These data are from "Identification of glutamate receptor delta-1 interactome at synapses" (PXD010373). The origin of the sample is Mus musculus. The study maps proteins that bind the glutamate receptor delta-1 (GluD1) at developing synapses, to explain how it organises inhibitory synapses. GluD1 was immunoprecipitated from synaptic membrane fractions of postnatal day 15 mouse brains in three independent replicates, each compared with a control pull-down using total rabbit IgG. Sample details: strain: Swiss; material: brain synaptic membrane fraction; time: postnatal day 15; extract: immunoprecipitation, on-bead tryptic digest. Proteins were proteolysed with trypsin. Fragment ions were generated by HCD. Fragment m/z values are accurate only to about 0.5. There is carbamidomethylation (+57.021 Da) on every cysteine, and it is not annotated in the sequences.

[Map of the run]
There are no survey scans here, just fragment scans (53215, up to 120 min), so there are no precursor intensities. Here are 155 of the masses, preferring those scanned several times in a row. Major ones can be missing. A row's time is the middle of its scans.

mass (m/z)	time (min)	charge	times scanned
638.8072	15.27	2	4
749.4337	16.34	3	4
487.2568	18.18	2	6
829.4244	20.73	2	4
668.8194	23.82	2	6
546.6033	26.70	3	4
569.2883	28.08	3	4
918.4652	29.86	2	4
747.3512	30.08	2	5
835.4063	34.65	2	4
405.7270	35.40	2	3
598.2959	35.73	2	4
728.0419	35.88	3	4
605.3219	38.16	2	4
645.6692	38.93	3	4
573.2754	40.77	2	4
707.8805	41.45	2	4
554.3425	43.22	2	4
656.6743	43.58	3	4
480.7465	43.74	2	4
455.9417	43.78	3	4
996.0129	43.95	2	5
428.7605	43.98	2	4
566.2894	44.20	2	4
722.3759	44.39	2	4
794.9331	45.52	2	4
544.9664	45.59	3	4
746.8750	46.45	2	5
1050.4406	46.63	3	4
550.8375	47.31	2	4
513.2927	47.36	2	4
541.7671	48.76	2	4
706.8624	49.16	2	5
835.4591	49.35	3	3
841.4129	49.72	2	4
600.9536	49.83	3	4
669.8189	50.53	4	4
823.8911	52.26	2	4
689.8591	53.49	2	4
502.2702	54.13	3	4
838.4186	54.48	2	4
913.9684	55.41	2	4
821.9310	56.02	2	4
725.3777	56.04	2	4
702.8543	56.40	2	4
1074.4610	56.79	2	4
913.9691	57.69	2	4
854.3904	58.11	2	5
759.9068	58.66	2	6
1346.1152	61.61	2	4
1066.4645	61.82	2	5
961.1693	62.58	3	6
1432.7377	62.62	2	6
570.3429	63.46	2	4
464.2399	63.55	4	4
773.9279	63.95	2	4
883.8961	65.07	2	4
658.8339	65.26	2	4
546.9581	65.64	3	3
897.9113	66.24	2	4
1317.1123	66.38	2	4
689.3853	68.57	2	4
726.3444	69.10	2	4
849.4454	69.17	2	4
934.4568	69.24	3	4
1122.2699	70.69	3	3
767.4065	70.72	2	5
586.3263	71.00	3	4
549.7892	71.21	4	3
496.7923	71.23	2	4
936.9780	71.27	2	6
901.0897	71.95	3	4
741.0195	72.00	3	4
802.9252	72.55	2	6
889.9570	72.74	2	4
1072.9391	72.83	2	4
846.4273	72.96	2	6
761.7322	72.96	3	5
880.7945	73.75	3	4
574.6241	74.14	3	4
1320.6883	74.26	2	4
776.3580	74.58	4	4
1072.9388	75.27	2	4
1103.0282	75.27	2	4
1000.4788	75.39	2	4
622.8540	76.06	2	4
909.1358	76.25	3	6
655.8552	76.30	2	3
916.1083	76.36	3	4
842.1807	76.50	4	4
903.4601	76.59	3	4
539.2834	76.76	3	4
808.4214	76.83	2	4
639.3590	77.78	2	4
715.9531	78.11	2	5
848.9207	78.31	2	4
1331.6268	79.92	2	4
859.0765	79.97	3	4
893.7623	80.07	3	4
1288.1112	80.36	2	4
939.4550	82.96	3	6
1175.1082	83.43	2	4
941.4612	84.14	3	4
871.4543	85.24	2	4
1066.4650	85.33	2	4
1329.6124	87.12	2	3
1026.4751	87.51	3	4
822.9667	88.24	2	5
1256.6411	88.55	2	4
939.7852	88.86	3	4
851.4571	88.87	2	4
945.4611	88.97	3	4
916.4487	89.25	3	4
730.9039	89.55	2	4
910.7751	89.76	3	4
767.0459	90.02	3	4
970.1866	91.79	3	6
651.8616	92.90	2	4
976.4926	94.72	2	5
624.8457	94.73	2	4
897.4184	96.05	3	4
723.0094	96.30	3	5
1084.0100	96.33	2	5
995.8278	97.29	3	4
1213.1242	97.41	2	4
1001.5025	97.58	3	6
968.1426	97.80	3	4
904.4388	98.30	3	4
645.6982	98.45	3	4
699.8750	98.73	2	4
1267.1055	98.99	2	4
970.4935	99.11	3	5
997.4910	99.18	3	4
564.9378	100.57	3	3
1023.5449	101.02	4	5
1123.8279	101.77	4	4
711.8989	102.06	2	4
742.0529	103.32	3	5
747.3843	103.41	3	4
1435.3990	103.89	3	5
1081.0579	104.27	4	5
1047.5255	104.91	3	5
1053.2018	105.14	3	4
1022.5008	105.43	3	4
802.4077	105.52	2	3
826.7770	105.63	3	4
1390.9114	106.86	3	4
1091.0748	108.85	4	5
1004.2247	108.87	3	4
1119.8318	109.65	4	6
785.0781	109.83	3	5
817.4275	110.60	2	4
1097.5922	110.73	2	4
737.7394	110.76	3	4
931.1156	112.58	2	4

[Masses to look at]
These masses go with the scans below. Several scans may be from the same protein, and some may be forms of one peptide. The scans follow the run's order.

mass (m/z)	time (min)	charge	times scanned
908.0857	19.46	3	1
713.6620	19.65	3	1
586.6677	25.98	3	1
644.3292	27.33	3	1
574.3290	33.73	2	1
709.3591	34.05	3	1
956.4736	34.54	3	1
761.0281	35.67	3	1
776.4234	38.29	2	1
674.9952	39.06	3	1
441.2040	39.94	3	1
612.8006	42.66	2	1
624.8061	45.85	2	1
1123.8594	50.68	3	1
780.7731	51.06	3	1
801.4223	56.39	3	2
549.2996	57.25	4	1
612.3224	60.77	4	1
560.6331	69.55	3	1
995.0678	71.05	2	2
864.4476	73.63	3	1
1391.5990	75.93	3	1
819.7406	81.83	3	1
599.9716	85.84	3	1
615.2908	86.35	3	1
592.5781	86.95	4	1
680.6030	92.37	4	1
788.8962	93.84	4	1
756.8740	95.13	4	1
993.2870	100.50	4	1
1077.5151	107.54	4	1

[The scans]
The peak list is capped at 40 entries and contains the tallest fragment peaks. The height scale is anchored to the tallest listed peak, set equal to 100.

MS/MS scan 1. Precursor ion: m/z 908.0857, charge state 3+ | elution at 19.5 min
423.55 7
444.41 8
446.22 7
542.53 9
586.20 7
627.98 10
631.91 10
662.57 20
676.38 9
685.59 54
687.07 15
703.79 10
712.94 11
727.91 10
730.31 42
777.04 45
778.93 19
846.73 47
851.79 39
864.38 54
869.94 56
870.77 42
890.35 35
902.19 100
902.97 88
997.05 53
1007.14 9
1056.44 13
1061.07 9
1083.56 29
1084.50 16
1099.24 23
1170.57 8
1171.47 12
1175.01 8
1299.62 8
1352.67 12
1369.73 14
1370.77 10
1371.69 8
Annotated peaks: 730.31 y7; 1083.56 y10 +PQQ; 1170.57 y11 +S; 586.20 y11++; 869.94 y16++; 846.73 y23+++; 1099.24 b10; 662.57 b12++ +HS; 712.94 b13++ +T; 777.04 b14++ +Q; 997.05 b18++; 1175.01 b22++; 1061.07 y20-H2O++; 703.79 b13-H2O++; 902.19 parent-H2O+++; 1084.50 y10 isotope
Shortlist:
1. SPDQRSEPSDHSTQSPQQPSNGSLR (good, 90%)
Source protein: Tight junction protein 1 (Tjp1, P39447)

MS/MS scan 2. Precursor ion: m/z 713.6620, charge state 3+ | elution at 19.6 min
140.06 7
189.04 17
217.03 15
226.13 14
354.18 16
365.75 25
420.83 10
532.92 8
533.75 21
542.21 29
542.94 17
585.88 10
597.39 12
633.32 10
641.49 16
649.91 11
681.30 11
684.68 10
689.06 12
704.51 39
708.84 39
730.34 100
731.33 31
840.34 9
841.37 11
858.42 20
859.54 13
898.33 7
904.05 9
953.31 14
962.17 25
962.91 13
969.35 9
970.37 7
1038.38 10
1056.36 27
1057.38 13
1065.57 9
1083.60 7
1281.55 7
Against scan 1, this peptide measures about 583.27 Da lighter. Shared peaks include that scan's y7, y10 and y11++.
Annotated peaks: 633.32 y6; 730.34 y7 +P; 365.75 y7++; 858.42 y8 +Q; 1083.60 y10 +PQ; 585.88 y11++ +S; 649.91 y12++ +Q; 962.17 y18++; 684.68 y19+++ +E; 217.03 b2 +SE; 969.35 b9; 1056.36 b10 +S; 1281.55 b12 +PQ; 840.34 y8-H2O; 1038.38 b10-H2O; 189.04 a2; 533.75 y10-NH3++ or y10-H2O++; 542.21 y10++ or y15+++; 641.49 b12++ or y12-NH3++; 841.37 b8 or y8-NH3; 731.33 y7 isotope; 859.54 y8 isotope; 1057.38 b10 isotope
Shortlist:
1. SEPSDHSTQSPQQPSNGSLR (good, 90%)
Source protein: Tight junction protein 1 (Tjp1, P39447)

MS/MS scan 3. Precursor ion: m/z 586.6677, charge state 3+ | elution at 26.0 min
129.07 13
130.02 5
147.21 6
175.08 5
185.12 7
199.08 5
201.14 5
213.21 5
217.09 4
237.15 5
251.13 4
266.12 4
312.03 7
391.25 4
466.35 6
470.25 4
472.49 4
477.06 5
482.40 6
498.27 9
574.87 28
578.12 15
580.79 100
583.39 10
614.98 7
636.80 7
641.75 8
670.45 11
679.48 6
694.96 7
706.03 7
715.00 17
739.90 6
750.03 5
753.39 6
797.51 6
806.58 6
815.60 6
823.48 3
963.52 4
Annotated peaks: 147.21 y1 +K; 963.52 y8; 482.40 y8++; 614.98 y10++ +HK; 679.48 y11++ +E; 715.00 y12++ +A; 217.09 b2 +ES; 750.03 b13++; 129.07 y1-H2O; 670.45 y11-H2O++; 199.08 b2-H2O; 580.79 parent-H2O+++
Shortlist:
1. ESIAEHKPHIDKILK (firm, 99%)
Source protein: Microtubule-actin cross-linking factor 1, isoforms 1/2/3/4 (Macf1, Q9QXZ0)

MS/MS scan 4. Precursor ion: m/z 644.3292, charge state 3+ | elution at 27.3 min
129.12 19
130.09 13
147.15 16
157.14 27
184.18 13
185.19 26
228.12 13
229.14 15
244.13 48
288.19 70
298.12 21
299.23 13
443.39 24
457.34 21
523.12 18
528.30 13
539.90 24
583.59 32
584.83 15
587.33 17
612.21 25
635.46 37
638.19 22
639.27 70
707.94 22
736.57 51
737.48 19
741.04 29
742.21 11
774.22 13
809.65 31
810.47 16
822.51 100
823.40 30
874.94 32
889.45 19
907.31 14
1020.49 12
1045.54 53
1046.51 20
Annotated peaks: 288.19 y2 +LR; 907.31 b8; 736.57 b13++; 822.51 b15++ +GD; 157.14 y1-H2O; 774.22 b7-H2O; 889.45 b8-H2O; 129.12 a1
Shortlist:
1. RQGSFSEDVISHKGDLR (tentative, 60%)
Source protein: Microtubule-actin cross-linking factor 1, isoforms 1/2/3/4 (Macf1, Q9QXZ0), if the peptide is right

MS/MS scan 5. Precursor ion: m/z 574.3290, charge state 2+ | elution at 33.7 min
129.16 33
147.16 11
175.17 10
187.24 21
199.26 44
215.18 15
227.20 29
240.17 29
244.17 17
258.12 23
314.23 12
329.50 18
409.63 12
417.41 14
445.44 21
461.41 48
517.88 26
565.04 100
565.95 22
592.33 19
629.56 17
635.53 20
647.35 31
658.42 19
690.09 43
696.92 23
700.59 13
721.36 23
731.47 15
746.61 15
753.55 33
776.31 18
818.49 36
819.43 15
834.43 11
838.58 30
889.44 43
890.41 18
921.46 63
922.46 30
Annotated peaks: 147.16 y1 +K; 592.33 y5; 721.36 y6 +E; 834.43 y7 +L; 921.46 y8 +S; 517.88 y9++ +L; 227.20 b2 +IL; 314.23 b3 +S; 129.16 y1-H2O; 199.26 a2; 461.41 y4 or y8++; 565.04 parent-H2O++; 922.46 y8 isotope
Shortlist:
1. ILSLEMASRK (firm, 99%)
Source protein: Small ribosomal subunit protein uS15m (Mrps15, Q9DC71)

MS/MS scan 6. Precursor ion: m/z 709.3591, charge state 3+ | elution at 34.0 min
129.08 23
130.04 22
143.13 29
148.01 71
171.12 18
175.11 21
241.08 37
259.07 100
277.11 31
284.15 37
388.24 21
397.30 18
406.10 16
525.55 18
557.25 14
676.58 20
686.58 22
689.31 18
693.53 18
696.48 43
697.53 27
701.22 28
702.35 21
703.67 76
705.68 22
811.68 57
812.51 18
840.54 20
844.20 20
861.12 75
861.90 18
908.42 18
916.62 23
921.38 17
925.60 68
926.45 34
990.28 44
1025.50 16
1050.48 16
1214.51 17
Annotated peaks: 148.01 y1 +E; 277.11 y2 +E; 406.10 y3 +E; 171.12 b2 +GI; 284.15 b3 +L; 397.30 b4 +L; 696.48 b7 +KGN; 921.38 b9 +PQ; 1050.48 b10 +E; 811.68 b15++; 861.12 b16++ +V; 925.60 b17++ +E; 990.28 b18++ +E; 259.07 y2-H2O; 916.62 b17-H2O++; 143.13 a2; 388.24 y3-H2O or b8-H2O++; 525.55 b5 or b10++; 703.67 parent-H2O+++
Shortlist:
1. GILLKGNPQEGKQEEVEEE (firm, 99%)
Source protein: Choline transporter-like protein (Slc44a2, A0A1L1SU40)

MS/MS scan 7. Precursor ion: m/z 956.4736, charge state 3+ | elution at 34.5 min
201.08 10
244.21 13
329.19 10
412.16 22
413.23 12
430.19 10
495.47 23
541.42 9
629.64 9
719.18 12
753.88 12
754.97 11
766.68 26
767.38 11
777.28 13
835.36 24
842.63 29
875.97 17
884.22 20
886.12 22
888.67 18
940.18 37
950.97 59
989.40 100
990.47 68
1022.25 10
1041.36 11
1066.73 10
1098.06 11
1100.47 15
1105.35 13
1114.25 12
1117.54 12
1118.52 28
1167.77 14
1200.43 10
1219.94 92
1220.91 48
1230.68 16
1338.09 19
Annotated peaks: 244.21 y2 +PK; 777.28 y8; 989.40 y10 +PD; 495.47 y10++; 1117.54 y11 +Q; 1230.68 y12 +L; 842.63 y17++; 886.12 y18++ +S; 1114.25 y23++; 1219.94 y25++ +PN; 201.08 b2 +LS; 329.19 b4 +GA; 430.19 b5 +T; 875.97 b19++; 940.18 b20++ +Q; 1100.47 y11-NH3; 412.16 b5-H2O; 767.38 b17-NH3++ or b17-H2O++; 990.47 y10 isotope
Shortlist:
1. LSGATPNGEAAKSPPTASLQPDSSGSSQPK (good, 90%)
Source protein: Liprin-beta-2 (Ppfibp2, O35711)

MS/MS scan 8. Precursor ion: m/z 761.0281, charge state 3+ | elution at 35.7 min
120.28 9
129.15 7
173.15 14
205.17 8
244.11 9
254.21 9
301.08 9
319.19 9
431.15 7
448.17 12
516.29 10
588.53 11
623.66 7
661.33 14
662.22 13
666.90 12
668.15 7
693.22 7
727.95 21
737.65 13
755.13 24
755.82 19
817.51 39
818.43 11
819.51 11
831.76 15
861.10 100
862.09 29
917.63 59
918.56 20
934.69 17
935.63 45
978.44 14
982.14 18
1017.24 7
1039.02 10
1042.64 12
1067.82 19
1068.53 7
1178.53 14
Annotated peaks: 666.90 y12++; 861.10 y16++; 917.63 y17++ +L; 982.14 y18++ +E; 1039.02 y19++ +N; 693.22 y19+++; 205.17 b2 +FG; 319.19 b3 +N; 448.17 b4 +E; 129.15 y1-H2O; 301.08 b3-H2O; 431.15 b4-NH3; 817.51 y8 or y15++; 1067.82 y20++ or b20++; 755.13 parent-H2O+++
Shortlist:
1. FGNELSADDYSHKEAVANSVK (good, 90%)
Source protein: 1-phosphatidylinositol 4,5-bisphosphate phosphodiesterase (Plcb4, Q91UZ1)

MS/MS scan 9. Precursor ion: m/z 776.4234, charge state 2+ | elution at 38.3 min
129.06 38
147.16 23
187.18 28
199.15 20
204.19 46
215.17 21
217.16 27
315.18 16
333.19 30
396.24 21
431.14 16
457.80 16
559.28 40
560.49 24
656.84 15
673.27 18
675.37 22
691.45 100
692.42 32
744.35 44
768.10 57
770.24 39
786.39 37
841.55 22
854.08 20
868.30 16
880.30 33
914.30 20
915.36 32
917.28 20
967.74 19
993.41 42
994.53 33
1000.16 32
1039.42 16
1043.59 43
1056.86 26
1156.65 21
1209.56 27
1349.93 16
Annotated peaks: 147.16 y1 +K; 204.19 y2 +G; 333.19 y3 +E; 559.28 y5 +PE; 673.27 y6 +N; 786.39 y7 +L; 915.36 y8 +E; 1043.59 y9 +K; 1156.65 y10 +L; 691.45 y12++ +PQ; 396.24 b4; 129.06 y1-H2O; 187.18 y2-NH3; 315.18 y3-H2O
Shortlist:
1. IGPQLKELNPEEGK (firm, 99%)
Source protein: Microtubule-actin cross-linking factor 1, isoforms 1/2/3/4 (Macf1, Q9QXZ0)

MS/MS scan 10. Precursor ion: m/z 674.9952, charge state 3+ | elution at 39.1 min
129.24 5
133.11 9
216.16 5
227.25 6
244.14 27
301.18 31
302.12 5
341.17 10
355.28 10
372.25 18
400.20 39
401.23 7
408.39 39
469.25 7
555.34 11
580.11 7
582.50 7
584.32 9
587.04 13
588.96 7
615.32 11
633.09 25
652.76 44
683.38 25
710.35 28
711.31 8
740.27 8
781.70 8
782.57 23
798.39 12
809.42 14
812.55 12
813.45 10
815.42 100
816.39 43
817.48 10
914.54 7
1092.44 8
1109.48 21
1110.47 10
Annotated peaks: 133.11 y1 +N; 815.42 y7; 408.39 y7++; 914.54 y8 +V; 812.55 y15++; 244.14 b2 +NE; 301.18 b3 +G; 400.20 b4 +V; 740.27 b7 +PEN; 1109.48 b11; 555.34 b11++; 798.39 y7-NH3; 1092.44 b11-NH3; 216.16 a2; 372.25 a4; 469.25 a5; 809.42 a8; 401.23 b4 isotope; 816.39 y7 isotope; 1110.47 b11 isotope
Shortlist:
1. NEGVPENPSNAVPEKTQVN (firm, 99%)
Source protein: Small ribosomal subunit protein uS15m (Mrps15, Q9DC71)

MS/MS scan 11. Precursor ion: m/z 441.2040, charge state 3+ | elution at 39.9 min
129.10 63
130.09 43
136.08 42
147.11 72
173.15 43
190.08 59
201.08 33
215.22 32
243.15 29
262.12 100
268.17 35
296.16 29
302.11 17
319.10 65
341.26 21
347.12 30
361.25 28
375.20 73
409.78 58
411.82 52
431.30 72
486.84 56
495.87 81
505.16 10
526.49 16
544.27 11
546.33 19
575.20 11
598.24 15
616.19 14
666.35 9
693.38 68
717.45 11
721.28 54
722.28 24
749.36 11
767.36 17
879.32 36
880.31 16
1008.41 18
Annotated peaks: 147.11 y1 +K; 575.20 y5; 616.19 b5; 129.10 y1-H2O; 598.24 b5-H2O; 243.15 y2-H2O or b2-H2O; 486.84 b8-H2O++ or y8-H2O++; 495.87 y8++ or b8++
Shortlist:
1. EMAQRMDQANK (firm, 98%)
Source protein: Coiled-coil domain-containing protein 186 (Ccdc186, Q8C9S4)

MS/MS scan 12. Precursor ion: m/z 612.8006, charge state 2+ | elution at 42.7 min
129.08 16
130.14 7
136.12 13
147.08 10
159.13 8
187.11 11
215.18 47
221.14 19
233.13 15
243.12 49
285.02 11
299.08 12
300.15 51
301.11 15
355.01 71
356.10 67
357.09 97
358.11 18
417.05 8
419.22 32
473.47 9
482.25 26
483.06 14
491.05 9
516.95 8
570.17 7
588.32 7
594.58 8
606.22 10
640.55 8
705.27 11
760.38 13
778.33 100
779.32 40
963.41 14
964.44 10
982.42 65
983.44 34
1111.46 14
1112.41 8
Annotated peaks: 147.08 y1 +K; 778.33 y7; 982.42 y9 +GF; 1111.46 y10 +E; 243.12 b2 +IE; 300.15 b3 +G; 129.08 y1-H2O; 760.38 y7-H2O; 215.18 a2; 419.22 a4; 963.41 a9; 779.32 y7 isotope; 983.44 y9 isotope; 1112.41 y10 isotope
Shortlist:
1. IEGFPSQMTSK (firm, 99%)
Source protein: Microtubule-actin cross-linking factor 1, isoforms 1/2/3/4 (Macf1, Q9QXZ0)

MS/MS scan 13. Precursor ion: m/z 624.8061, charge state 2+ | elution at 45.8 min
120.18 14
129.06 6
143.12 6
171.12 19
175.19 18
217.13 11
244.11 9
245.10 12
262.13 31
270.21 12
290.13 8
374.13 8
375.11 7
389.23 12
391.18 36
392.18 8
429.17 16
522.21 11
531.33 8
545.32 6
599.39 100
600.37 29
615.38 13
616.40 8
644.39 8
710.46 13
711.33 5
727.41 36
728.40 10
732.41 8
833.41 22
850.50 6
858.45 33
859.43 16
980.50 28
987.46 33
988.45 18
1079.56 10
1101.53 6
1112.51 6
Annotated peaks: no assignments
Shortlist: not identified

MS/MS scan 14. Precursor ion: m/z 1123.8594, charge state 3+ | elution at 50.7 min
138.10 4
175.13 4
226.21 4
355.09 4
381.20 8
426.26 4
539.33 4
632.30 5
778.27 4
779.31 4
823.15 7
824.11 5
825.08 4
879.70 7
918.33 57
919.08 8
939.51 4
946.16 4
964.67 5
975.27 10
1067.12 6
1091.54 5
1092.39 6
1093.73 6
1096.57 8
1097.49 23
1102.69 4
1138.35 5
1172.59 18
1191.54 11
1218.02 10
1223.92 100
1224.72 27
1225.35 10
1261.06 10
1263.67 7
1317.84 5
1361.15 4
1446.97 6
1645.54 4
Annotated peaks: 175.13 y1 +R; 632.30 y5; 1091.54 y26+++; 226.21 b2 +PQ; 355.09 b3 +E; 1102.69 b18++; 946.16 y16-H2O++; 1093.73 b18-H2O++; 1172.59 a9
Shortlist:
1. PQERRVCHHTCHNTVGSFLCTCRPGFR (speculative, 35%)

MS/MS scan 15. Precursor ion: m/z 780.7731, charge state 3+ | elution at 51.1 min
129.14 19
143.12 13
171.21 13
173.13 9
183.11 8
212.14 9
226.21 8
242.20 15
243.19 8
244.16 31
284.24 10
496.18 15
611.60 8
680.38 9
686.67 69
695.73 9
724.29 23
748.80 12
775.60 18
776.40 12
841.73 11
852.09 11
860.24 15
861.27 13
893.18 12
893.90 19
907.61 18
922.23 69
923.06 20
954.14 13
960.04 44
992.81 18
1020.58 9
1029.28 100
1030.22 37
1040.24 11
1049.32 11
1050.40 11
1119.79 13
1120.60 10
Annotated peaks: 244.16 y2 +PK; 1119.79 y10; 1029.28 y18++; 686.67 y18+++; 171.21 b2 +GI; 284.24 b3 +I; 611.60 b11++; 992.81 b18++; 1049.32 b19++ +L; 129.14 y1-H2O; 226.21 y2-H2O; 1040.24 b19-H2O++; 143.12 a2; 724.29 y19+++ or y13++; 1120.60 y10 isotope
Shortlist:
1. GIIPNKNRAEQLASVQYTLPK (good, 90%)
Source protein: Tight junction protein 1 (Tjp1, P39447)

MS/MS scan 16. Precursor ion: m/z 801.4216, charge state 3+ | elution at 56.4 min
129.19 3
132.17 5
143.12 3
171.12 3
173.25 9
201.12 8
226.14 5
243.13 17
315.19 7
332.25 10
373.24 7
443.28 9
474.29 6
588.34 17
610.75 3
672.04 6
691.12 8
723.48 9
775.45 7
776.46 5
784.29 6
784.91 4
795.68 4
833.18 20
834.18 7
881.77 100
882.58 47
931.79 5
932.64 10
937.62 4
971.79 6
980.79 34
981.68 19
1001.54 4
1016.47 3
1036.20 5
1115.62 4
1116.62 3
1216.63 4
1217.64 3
Annotated peaks: 1016.47 y9; 833.18 y15++; 881.77 y16++ +P; 588.34 y16+++; 980.79 y18++ +PT; 201.12 b2 +SL; 315.19 b3 +N; 443.28 b4 +Q; 775.45 y14-H2O++; 173.25 a2; 795.68 parent-H2O+++
Shortlist:
1. SLNQPTPPPMPILSQSEAKNPR (good, 90%)
Source protein: Microtubule-actin cross-linking factor 1, isoforms 1/2/3/4 (Macf1, Q9QXZ0)

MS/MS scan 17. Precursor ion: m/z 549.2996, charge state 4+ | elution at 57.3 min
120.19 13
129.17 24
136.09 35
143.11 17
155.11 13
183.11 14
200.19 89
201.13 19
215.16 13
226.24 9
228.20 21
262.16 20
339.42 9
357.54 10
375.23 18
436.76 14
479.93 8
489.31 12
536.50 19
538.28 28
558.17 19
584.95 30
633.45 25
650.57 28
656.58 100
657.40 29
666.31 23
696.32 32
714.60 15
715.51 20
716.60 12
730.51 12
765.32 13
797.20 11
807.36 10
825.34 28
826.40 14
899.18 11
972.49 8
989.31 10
Annotated peaks: 262.16 y2 +DK; 375.23 y3 +I; 538.28 y4 +Y; 696.32 y6 +GT; 825.34 y7 +E; 797.20 y14++; 899.18 y16++ +GF; 656.58 y18+++ +GL; 228.20 b2 +NI; 730.51 b7; 129.17 y1-H2O; 807.36 y7-H2O; 200.19 a2; 120.19 imm F; 136.09 imm Y; 826.40 y7 isotope
Shortlist:
1. NIGLGFKTPKEAIEGTYIDK (firm, 99%)
Source protein: Small ribosomal subunit protein uS17 (Rps11, P62281)

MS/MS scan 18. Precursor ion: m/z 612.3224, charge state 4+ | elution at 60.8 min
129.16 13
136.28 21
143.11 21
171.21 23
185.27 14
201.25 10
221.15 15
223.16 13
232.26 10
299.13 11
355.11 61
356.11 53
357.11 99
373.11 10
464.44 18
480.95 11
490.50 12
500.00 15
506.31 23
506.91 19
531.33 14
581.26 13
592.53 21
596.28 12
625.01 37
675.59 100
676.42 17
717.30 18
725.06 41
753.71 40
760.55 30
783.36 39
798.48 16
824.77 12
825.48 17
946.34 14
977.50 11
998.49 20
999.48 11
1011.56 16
Annotated peaks: 592.53 y5; 977.50 y8 +QQE; 625.01 y11++ +SAL; 675.59 y12++ +T; 725.06 y13++ +V; 760.55 y14++ +A; 946.34 y17++ +LEE; 783.36 y21+++; 171.21 b2 +VA; 299.13 b3 +Q; 798.48 b7; 464.44 b8++ +E; 998.49 b9 +A; 500.00 b9++; 129.16 y1-H2O; 143.11 a2; 999.48 b9 isotope
Shortlist:
1. VAQKELEEAVTSALQQETEKSK (firm, 99%)
Source protein: Microtubule-actin cross-linking factor 1, isoforms 1/2/3/4 (Macf1, Q9QXZ0)

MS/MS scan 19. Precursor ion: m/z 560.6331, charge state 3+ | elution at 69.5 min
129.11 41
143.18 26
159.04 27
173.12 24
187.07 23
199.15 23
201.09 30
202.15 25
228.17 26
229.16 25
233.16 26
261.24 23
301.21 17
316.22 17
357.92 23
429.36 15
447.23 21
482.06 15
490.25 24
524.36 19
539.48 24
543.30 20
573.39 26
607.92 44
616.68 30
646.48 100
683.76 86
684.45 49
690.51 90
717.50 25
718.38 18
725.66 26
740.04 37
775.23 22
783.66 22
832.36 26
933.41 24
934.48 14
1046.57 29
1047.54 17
Annotated peaks: 447.23 y4; 933.41 y8; 1046.57 y9 +L; 573.39 y10++ +V; 616.68 y11++ +S; 690.51 y12++ +F; 740.04 y13++ +V; 783.66 y14++ +S; 301.21 b3 +NSV; 129.11 y1-H2O; 201.09 y2-NH3; 429.36 y4-H2O; 543.30 y5-NH3; 934.48 y8 isotope; 1047.54 y9 isotope
Shortlist:
1. NSVFSVLDEEITKAK (firm, 99%)
Source protein: Microtubule-actin cross-linking factor 1, isoforms 1/2/3/4 (Macf1, Q9QXZ0)

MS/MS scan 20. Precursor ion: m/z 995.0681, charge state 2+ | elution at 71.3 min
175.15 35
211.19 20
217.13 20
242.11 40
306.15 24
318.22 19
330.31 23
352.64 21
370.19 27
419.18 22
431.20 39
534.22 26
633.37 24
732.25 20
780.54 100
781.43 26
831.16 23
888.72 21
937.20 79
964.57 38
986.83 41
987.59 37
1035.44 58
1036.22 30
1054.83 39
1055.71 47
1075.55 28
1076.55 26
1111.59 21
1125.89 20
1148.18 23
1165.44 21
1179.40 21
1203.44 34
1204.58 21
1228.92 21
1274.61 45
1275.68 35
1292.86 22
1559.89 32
Annotated peaks: 175.15 y1 +R; 431.20 y3 +QK; 633.37 y5 +DS; 732.25 y6 +V; 888.72 y7 +R; 1035.44 y8 +F; 211.19 b2 +IP
Shortlist:
1. IPELYKPIFRVDSQKR (firm, 98%)
Source protein: Dedicator of cytokinesis protein 8 (Dock8, Q8C147)

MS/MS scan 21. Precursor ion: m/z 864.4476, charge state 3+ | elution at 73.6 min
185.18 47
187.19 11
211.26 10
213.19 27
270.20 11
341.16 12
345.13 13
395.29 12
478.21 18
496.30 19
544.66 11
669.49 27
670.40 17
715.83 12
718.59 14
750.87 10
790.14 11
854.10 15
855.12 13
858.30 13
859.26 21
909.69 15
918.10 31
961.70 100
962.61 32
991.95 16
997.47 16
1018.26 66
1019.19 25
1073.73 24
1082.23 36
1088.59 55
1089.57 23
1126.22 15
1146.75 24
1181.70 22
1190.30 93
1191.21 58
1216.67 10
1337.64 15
Annotated peaks: 1088.59 y9; 790.14 y13++; 854.10 y14++ +Q; 918.10 y15++ +Q; 961.70 y16++ +S; 1018.26 y17++ +L; 1082.23 y18++ +Q; 1146.75 y19++ +E; 1190.30 y20++ +S; 213.19 b2 +VL; 185.18 a2; 1089.57 y9 isotope
Shortlist:
1. VLSEQLSQQTELFAEIERNQTK (good, 90%)
Source protein: Microtubule-actin cross-linking factor 1, isoforms 1/2/3/4 (Macf1, Q9QXZ0)

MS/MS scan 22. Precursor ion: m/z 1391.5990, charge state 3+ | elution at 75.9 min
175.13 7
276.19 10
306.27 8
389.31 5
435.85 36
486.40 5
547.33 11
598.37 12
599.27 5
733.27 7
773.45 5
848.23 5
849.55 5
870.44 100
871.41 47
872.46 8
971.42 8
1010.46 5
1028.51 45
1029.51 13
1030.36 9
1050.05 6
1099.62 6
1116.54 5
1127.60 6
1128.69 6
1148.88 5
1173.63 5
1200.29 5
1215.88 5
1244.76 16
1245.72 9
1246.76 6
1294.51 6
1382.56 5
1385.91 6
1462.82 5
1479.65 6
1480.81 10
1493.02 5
Annotated peaks: 175.13 y1 +R; 276.19 y2 +T; 389.31 y3 +I; 547.33 y5 +SA; 773.45 y7 +PE; 870.44 y8 +P; 435.85 y8++; 971.42 y9 +T; 486.40 y9++; 1028.51 y10 +G; 1127.60 y11 +V; 1382.56 y25++; 733.27 b6; 848.23 b7 +D; 1294.51 b11; 1479.65 b14 +GGA; 1010.46 y10-H2O; 871.41 y8 isotope; 1029.51 y10 isotope
Shortlist:
1. HTSDYEDTDTEGGAYTDQELDETLNDEVGTPPESAITR as its M+1 isotope (tentative, 60%)
2. HTSDYEDTDTEGGAYTDQELDETLN(deam)DEVGTPPESAITR (speculative, 20%)
Source protein: Tight junction protein 1 (Tjp1, P39447)

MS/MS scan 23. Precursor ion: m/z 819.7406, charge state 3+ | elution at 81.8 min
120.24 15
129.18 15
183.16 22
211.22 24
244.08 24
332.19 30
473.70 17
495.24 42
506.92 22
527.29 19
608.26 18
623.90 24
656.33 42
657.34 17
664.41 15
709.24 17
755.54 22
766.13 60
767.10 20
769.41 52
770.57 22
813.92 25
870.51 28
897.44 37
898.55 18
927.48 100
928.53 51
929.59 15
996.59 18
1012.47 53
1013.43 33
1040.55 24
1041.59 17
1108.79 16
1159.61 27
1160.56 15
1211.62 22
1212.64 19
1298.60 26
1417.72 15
Annotated peaks: 332.19 y3 +GQK; 495.24 y4 +Y; 608.26 y5 +I; 755.54 y6 +F; 870.51 y7 +D; 927.48 y8 +G; 1040.55 y9 +L; 1211.62 y11 +GN; 1298.60 y12 +S; 527.29 b4; 656.33 b5 +E; 769.41 b6 +I; 897.44 b7 +Q; 1012.47 b8 +D; 506.92 b8++; 1159.61 b9 +F; 623.90 b10++ +S; 1417.72 b12 +GN; 709.24 b12++; 766.13 b13++ +L; 129.18 a1 or y1-H2O; 813.92 parent-H2O+++; 120.24 imm F; 657.34 b5 isotope; 770.57 b6 isotope; 898.55 b7 isotope; 928.53 y8 isotope; 1013.43 b8 isotope; 1041.59 y9 isotope; 1160.56 b9 isotope; 1212.64 y11 isotope
Shortlist:
1. REIQEIQDFSGNLGDFIYGQK (firm, 99%)
Source protein: Microtubule-actin cross-linking factor 1, isoforms 1/2/3/4 (Macf1, Q9QXZ0)

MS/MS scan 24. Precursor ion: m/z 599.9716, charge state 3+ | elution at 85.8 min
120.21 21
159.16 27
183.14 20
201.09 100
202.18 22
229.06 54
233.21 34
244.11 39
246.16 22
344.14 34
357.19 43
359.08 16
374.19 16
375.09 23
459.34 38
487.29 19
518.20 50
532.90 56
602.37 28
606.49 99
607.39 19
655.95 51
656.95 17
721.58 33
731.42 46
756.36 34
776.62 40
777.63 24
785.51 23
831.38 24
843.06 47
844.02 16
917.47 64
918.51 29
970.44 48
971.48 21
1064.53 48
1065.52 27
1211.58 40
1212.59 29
Annotated peaks: 246.16 y2 +AR; 374.19 y3 +K; 487.29 y4 +I; 244.11 y4++; 602.37 y5 +D; 731.42 y6 +E; 917.47 y7 +W; 459.34 y7++; 1064.53 y8 +F; 532.90 y8++; 1211.58 y9 +F; 606.49 y9++; 655.95 y10++ +V; 721.58 y11++ +M; 785.51 y12++ +Q; 843.06 y13++ +D; 229.06 b2 +LD; 357.19 b3 +Q; 201.09 a2; 776.62 b12++ or y12-H2O++; 120.21 imm F; 159.16 imm W; 918.51 y7 isotope; 1065.52 y8 isotope; 1212.59 y9 isotope
Shortlist:
1. LDQMVFFWEDIKAR (firm, 99%)
Source protein: Microtubule-actin cross-linking factor 1, isoforms 1/2/3/4 (Macf1, Q9QXZ0)

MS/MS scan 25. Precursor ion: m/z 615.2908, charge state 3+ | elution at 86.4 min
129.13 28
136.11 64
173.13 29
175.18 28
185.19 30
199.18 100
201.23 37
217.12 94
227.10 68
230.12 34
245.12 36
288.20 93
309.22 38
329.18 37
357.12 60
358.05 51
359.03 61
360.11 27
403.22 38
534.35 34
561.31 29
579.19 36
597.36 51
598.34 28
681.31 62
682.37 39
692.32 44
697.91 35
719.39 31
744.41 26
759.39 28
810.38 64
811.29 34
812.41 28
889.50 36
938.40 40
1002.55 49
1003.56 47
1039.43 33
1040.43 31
Annotated peaks: 175.18 y1 +R; 288.20 y2 +L; 403.22 y3 +D; 534.35 y4 +M; 681.31 y5 +F; 810.38 y6 +E; 938.40 y7 +Q; 1039.43 y8 +T; 245.12 b2 +MI; 692.32 b7; 227.10 b2-H2O; 217.12 a2; 811.29 y6 isotope
Shortlist:
1. MISSSDAITQEFMDLR (firm, 99%)
Source protein: Microtubule-actin cross-linking factor 1, isoforms 1/2/3/4 (Macf1, Q9QXZ0)

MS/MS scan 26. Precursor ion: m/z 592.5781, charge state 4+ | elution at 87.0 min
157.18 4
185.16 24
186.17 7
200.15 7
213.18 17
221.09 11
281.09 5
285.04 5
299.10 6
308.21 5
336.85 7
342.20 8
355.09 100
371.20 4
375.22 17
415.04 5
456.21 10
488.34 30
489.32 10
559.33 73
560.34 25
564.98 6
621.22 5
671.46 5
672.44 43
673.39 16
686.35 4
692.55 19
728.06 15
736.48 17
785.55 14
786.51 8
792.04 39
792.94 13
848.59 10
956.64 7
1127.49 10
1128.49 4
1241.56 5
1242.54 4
Annotated peaks: 375.22 y3 +TVR; 488.34 y4 +L; 559.33 y5 +A; 672.44 y6 +I; 336.85 y6++; 785.55 y7 +I; 956.64 y17++; 1127.49 y20++ +VEN; 213.18 b2 +IV; 342.20 b3 +E; 456.21 b4 +N; 692.55 b12++; 728.06 b13++ +A; 792.04 b14++ +Q; 848.59 b15++ +I; 157.18 y1-H2O; 185.16 a2; 489.32 y4 isotope; 560.34 y5 isotope; 673.39 y6 isotope; 786.51 y7 isotope
Shortlist:
1. IVENPEDSRTLEAQIIALTVR (firm, 99%)
Source protein: Small ribosomal subunit protein uS15m (Mrps15, Q9DC71)

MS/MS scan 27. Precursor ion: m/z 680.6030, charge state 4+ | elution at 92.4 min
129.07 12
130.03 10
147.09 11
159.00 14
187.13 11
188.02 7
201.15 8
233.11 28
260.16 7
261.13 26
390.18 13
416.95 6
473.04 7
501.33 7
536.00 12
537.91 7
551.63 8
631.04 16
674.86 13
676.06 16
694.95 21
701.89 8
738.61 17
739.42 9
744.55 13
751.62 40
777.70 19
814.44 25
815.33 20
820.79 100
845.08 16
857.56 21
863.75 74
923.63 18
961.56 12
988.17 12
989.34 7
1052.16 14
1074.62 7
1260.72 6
Annotated peaks: 147.09 y1 +K; 260.16 y2 +L; 416.95 y7++; 961.56 y8 +E; 1074.62 y9 +L; 537.91 y9++; 1260.72 y10 +W; 631.04 y10++; 694.95 y11++ +Q; 751.62 y12++ +L; 501.33 y12+++; 923.63 y16++; 744.55 y19+++ +QKE; 777.70 y20+++ +V; 863.75 y22+++ +EE; 261.13 b2 +ME; 390.18 b3 +E; 129.07 y1-H2O; 233.11 a2; 701.89 b18+++ or y18+++; 814.44 y7-H2O or b14-H2O++; 820.79 y21+++ or b21+++; 988.17 b17++ or y17++; 1052.16 b18++ or y18++; 159.00 imm W
Shortlist:
1. MEEVQKEASSVLQWLESKEEVLK (firm, 99%)
Source protein: Microtubule-actin cross-linking factor 1, isoforms 1/2/3/4 (Macf1, Q9QXZ0)

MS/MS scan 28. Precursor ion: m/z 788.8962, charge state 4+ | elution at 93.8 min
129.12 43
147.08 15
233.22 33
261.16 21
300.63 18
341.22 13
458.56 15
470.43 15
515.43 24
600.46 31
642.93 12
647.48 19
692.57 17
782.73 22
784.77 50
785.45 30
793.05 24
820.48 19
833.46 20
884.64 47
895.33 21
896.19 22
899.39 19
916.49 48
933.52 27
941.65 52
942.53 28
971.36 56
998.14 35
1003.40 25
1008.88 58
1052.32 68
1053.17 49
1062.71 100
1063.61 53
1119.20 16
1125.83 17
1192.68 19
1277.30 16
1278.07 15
Annotated peaks: 147.08 y1 +K; 600.46 y5; 300.63 y5++; 916.49 y8 +SND; 515.43 y9++ +I; 647.48 y17+++; 1192.68 y21++; 895.33 y23+++ +WL; 971.36 y25+++ +ID; 1008.88 y26+++ +L; 470.43 b4; 941.65 b16++; 998.14 b17++ +L; 1062.71 b18++ +E; 1277.30 b22++; 129.12 y1-H2O; 899.39 y8-NH3; 793.05 y14-H2O++; 833.46 b14++ or y22+++; 1119.20 b19++ or y20-H2O++; 784.77 parent-H2O++++
Shortlist:
1. KLIDWLEDAESHLDSELEISNDPDKIK (firm, 99%)
Source protein: Microtubule-actin cross-linking factor 1, isoforms 1/2/3/4 (Macf1, Q9QXZ0)

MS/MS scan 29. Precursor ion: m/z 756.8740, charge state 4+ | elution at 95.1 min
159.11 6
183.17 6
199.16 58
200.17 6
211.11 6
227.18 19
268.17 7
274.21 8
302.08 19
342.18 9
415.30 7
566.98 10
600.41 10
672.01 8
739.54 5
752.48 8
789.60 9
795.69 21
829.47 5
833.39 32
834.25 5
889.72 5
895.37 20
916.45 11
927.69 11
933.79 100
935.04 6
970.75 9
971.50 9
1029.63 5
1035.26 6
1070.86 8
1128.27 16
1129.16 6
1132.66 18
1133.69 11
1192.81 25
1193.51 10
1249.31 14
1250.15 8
Against scan 28, the neutral mass is about 128.09 Da lighter. Recurring here: that scan's y5, y8, y21++, y23+++ and y25+++. Shifted by that mass: that scan's b4 to 342.18 (b3 here).
Annotated peaks: 600.41 y5; 829.47 y7 +ND; 415.30 y7++; 916.45 y8 +S; 1029.63 y9 +I; 970.75 y17++; 1035.26 y18++ +E; 1070.86 y19++ +A; 1128.27 y20++ +D; 1192.81 y21++ +E; 795.69 y21+++; 1249.31 y22++ +L; 833.39 y22+++; 895.37 y23+++ +W; 971.50 y25+++ +ID; 227.18 b2 +LI; 342.18 b3 +D; 199.16 a2; 933.79 b16++ or y24+++; 159.11 imm W
Shortlist:
1. LIDWLEDAESHLDSELEISNDPDKIK (firm, 99%)
Source protein: Microtubule-actin cross-linking factor 1, isoforms 1/2/3/4 (Macf1, Q9QXZ0)

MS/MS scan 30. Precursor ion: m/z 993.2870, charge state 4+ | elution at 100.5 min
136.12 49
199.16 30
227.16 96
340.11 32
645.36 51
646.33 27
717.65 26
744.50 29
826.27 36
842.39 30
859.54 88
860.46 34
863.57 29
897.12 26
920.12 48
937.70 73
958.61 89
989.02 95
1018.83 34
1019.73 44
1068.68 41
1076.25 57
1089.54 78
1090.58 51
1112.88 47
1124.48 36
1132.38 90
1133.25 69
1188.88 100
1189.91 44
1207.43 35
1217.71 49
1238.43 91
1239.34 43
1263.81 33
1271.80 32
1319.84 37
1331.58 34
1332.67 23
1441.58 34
Annotated peaks: 645.36 y6; 744.50 y7 +V; 859.54 y8 +D; 958.61 y9 +V; 1089.54 y10 +M; 1217.71 y12 +GA; 1331.58 y13 +N; 227.16 b2 +LL; 717.65 b20+++; 1132.38 b21++ +L; 1188.88 b22++ +I; 1238.43 b23++ +V; 1319.84 b24++ +Y; 842.39 y8-NH3; 199.16 a2; 136.12 imm Y; 646.33 y6 isotope; 860.46 y8 isotope; 1090.58 y10 isotope; 1332.67 y13 isotope
Shortlist:
1. LLLPTPTIKQESKDGEENVGLIVYNGAMVDVGSLLQK as its M+1 isotope (tentative, 55%)
2. LLLPTPTIKQESKDGEENVGLIVYN(deam)GAMVDVGSLLQK (speculative, 25%)
Source protein: Cell division cycle and apoptosis regulator protein 1 (Ccar1, Q8CH18)

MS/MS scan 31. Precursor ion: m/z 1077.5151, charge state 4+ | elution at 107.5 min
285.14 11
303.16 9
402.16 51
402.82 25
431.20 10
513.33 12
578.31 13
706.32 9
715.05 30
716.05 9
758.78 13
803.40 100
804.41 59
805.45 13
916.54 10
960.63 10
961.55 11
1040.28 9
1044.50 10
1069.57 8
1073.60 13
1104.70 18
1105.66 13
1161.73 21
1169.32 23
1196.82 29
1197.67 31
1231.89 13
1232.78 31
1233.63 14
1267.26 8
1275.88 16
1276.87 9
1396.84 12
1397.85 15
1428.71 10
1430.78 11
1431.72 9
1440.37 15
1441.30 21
Annotated peaks: 303.16 y2 +QR; 431.20 y3 +Q; 578.31 y4 +F; 706.32 y5 +Q; 803.40 y6 +P; 402.16 y6++; 916.54 y7 +I; 1044.50 y8 +Q; 1428.71 y12; 715.05 y12++; 285.14 b2 +FH; 1040.28 b17++; 1104.70 b18++ +E; 1196.82 b20++ +LA; 1231.89 b21++ +A; 1275.88 b22++ +S; 1396.84 b25++ +GGQ; 1440.37 b26++ +S; 960.63 b26+++; 804.41 y6 isotope
Shortlist:
1. FHSTYEELTGWLREAEEELAASGGQSPTGEQIPQFQQR (good, 90%)
Source protein: Microtubule-actin cross-linking factor 1, isoforms 1/2/3/4 (Macf1, Q9QXZ0)

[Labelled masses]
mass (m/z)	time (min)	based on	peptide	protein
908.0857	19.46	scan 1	SPDQRSEPSDHSTQSPQQPSNGSLR	Tjp1
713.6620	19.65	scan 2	SEPSDHSTQSPQQPSNGSLR	Tjp1
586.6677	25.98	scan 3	ESIAEHKPHIDKILK	Macf1
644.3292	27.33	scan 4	RQGSFSEDVISHKGDLR (uncertain)	Macf1, if the peptide is right
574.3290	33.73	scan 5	ILSLEMASRK	Mrps15
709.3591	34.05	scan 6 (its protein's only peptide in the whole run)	GILLKGNPQEGKQEEVEEE	Slc44a2 (rests on one peptide)
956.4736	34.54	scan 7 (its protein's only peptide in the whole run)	LSGATPNGEAAKSPPTASLQPDSSGSSQPK	Ppfibp2 (rests on one peptide)
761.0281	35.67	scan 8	FGNELSADDYSHKEAVANSVK	Plcb4
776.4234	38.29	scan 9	IGPQLKELNPEEGK	Macf1
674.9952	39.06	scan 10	NEGVPENPSNAVPEKTQVN	Mrps15
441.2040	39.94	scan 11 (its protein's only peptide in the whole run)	EMAQRMDQANK	Ccdc186 (rests on one peptide)
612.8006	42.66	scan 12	IEGFPSQMTSK	Macf1
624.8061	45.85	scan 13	unknown	-
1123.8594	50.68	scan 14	PQERRVCHHTCHNTVGSFLCTCRPGFR (only a guess)	-
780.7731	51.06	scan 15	GIIPNKNRAEQLASVQYTLPK	Tjp1
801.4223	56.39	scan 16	SLNQPTPPPMPILSQSEAKNPR	Macf1
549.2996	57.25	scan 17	NIGLGFKTPKEAIEGTYIDK	Rps11
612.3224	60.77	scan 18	VAQKELEEAVTSALQQETEKSK	Macf1
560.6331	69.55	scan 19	NSVFSVLDEEITKAK	Macf1
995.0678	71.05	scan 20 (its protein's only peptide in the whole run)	IPELYKPIFRVDSQKR	Dock8 (rests on one peptide)
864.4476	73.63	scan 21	VLSEQLSQQTELFAEIERNQTK	Macf1
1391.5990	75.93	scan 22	HTSDYEDTDTEGGAYTDQELDETLNDEVGTPPESAITR as its M+1 isotope (modification uncertain)	Tjp1
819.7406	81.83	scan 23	REIQEIQDFSGNLGDFIYGQK	Macf1
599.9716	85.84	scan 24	LDQMVFFWEDIKAR	Macf1
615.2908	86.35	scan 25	MISSSDAITQEFMDLR	Macf1
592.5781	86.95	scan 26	IVENPEDSRTLEAQIIALTVR	Mrps15
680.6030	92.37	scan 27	MEEVQKEASSVLQWLESKEEVLK	Macf1
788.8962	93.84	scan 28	KLIDWLEDAESHLDSELEISNDPDKIK	Macf1
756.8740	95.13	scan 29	LIDWLEDAESHLDSELEISNDPDKIK	Macf1
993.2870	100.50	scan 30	LLLPTPTIKQESKDGEENVGLIVYNGAMVDVGSLLQK as its M+1 isotope (modification uncertain)	Ccar1
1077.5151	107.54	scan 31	FHSTYEELTGWLREAEEELAASGGQSPTGEQIPQFQQR	Macf1

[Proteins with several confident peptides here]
- Scans 1, 2, 15 and 22: 4 peptides of Tight junction protein 1 (Tjp1, P39447). These scans cover residues 315-339, 572-592 and 839-876 of its 1745 residues.
- Scans 3, 9, 12, 16, 18, 19, 21, 23, 24, 25, 27, 28, 29 and 31: 14 peptides of Microtubule-actin cross-linking factor 1, isoforms 1/2/3/4 (Macf1, Q9QXZ0). These scans cover residues 1211-1225, 1311-1332, 1374-1389, 2562-2582, 3014-3024, 3680-3701, 4429-4451, 5526-5563, 5787-5815, 5934-5947, 6518-6544 and 6923-6944 of its 7354 residues. Scan 4 may belong here too.
- Scans 5, 10 and 26: 3 peptides of Small ribosomal subunit protein uS15m (Mrps15, Q9DC71). These scans cover residues 93-102, 116-136 and 240-258 of its 258 residues.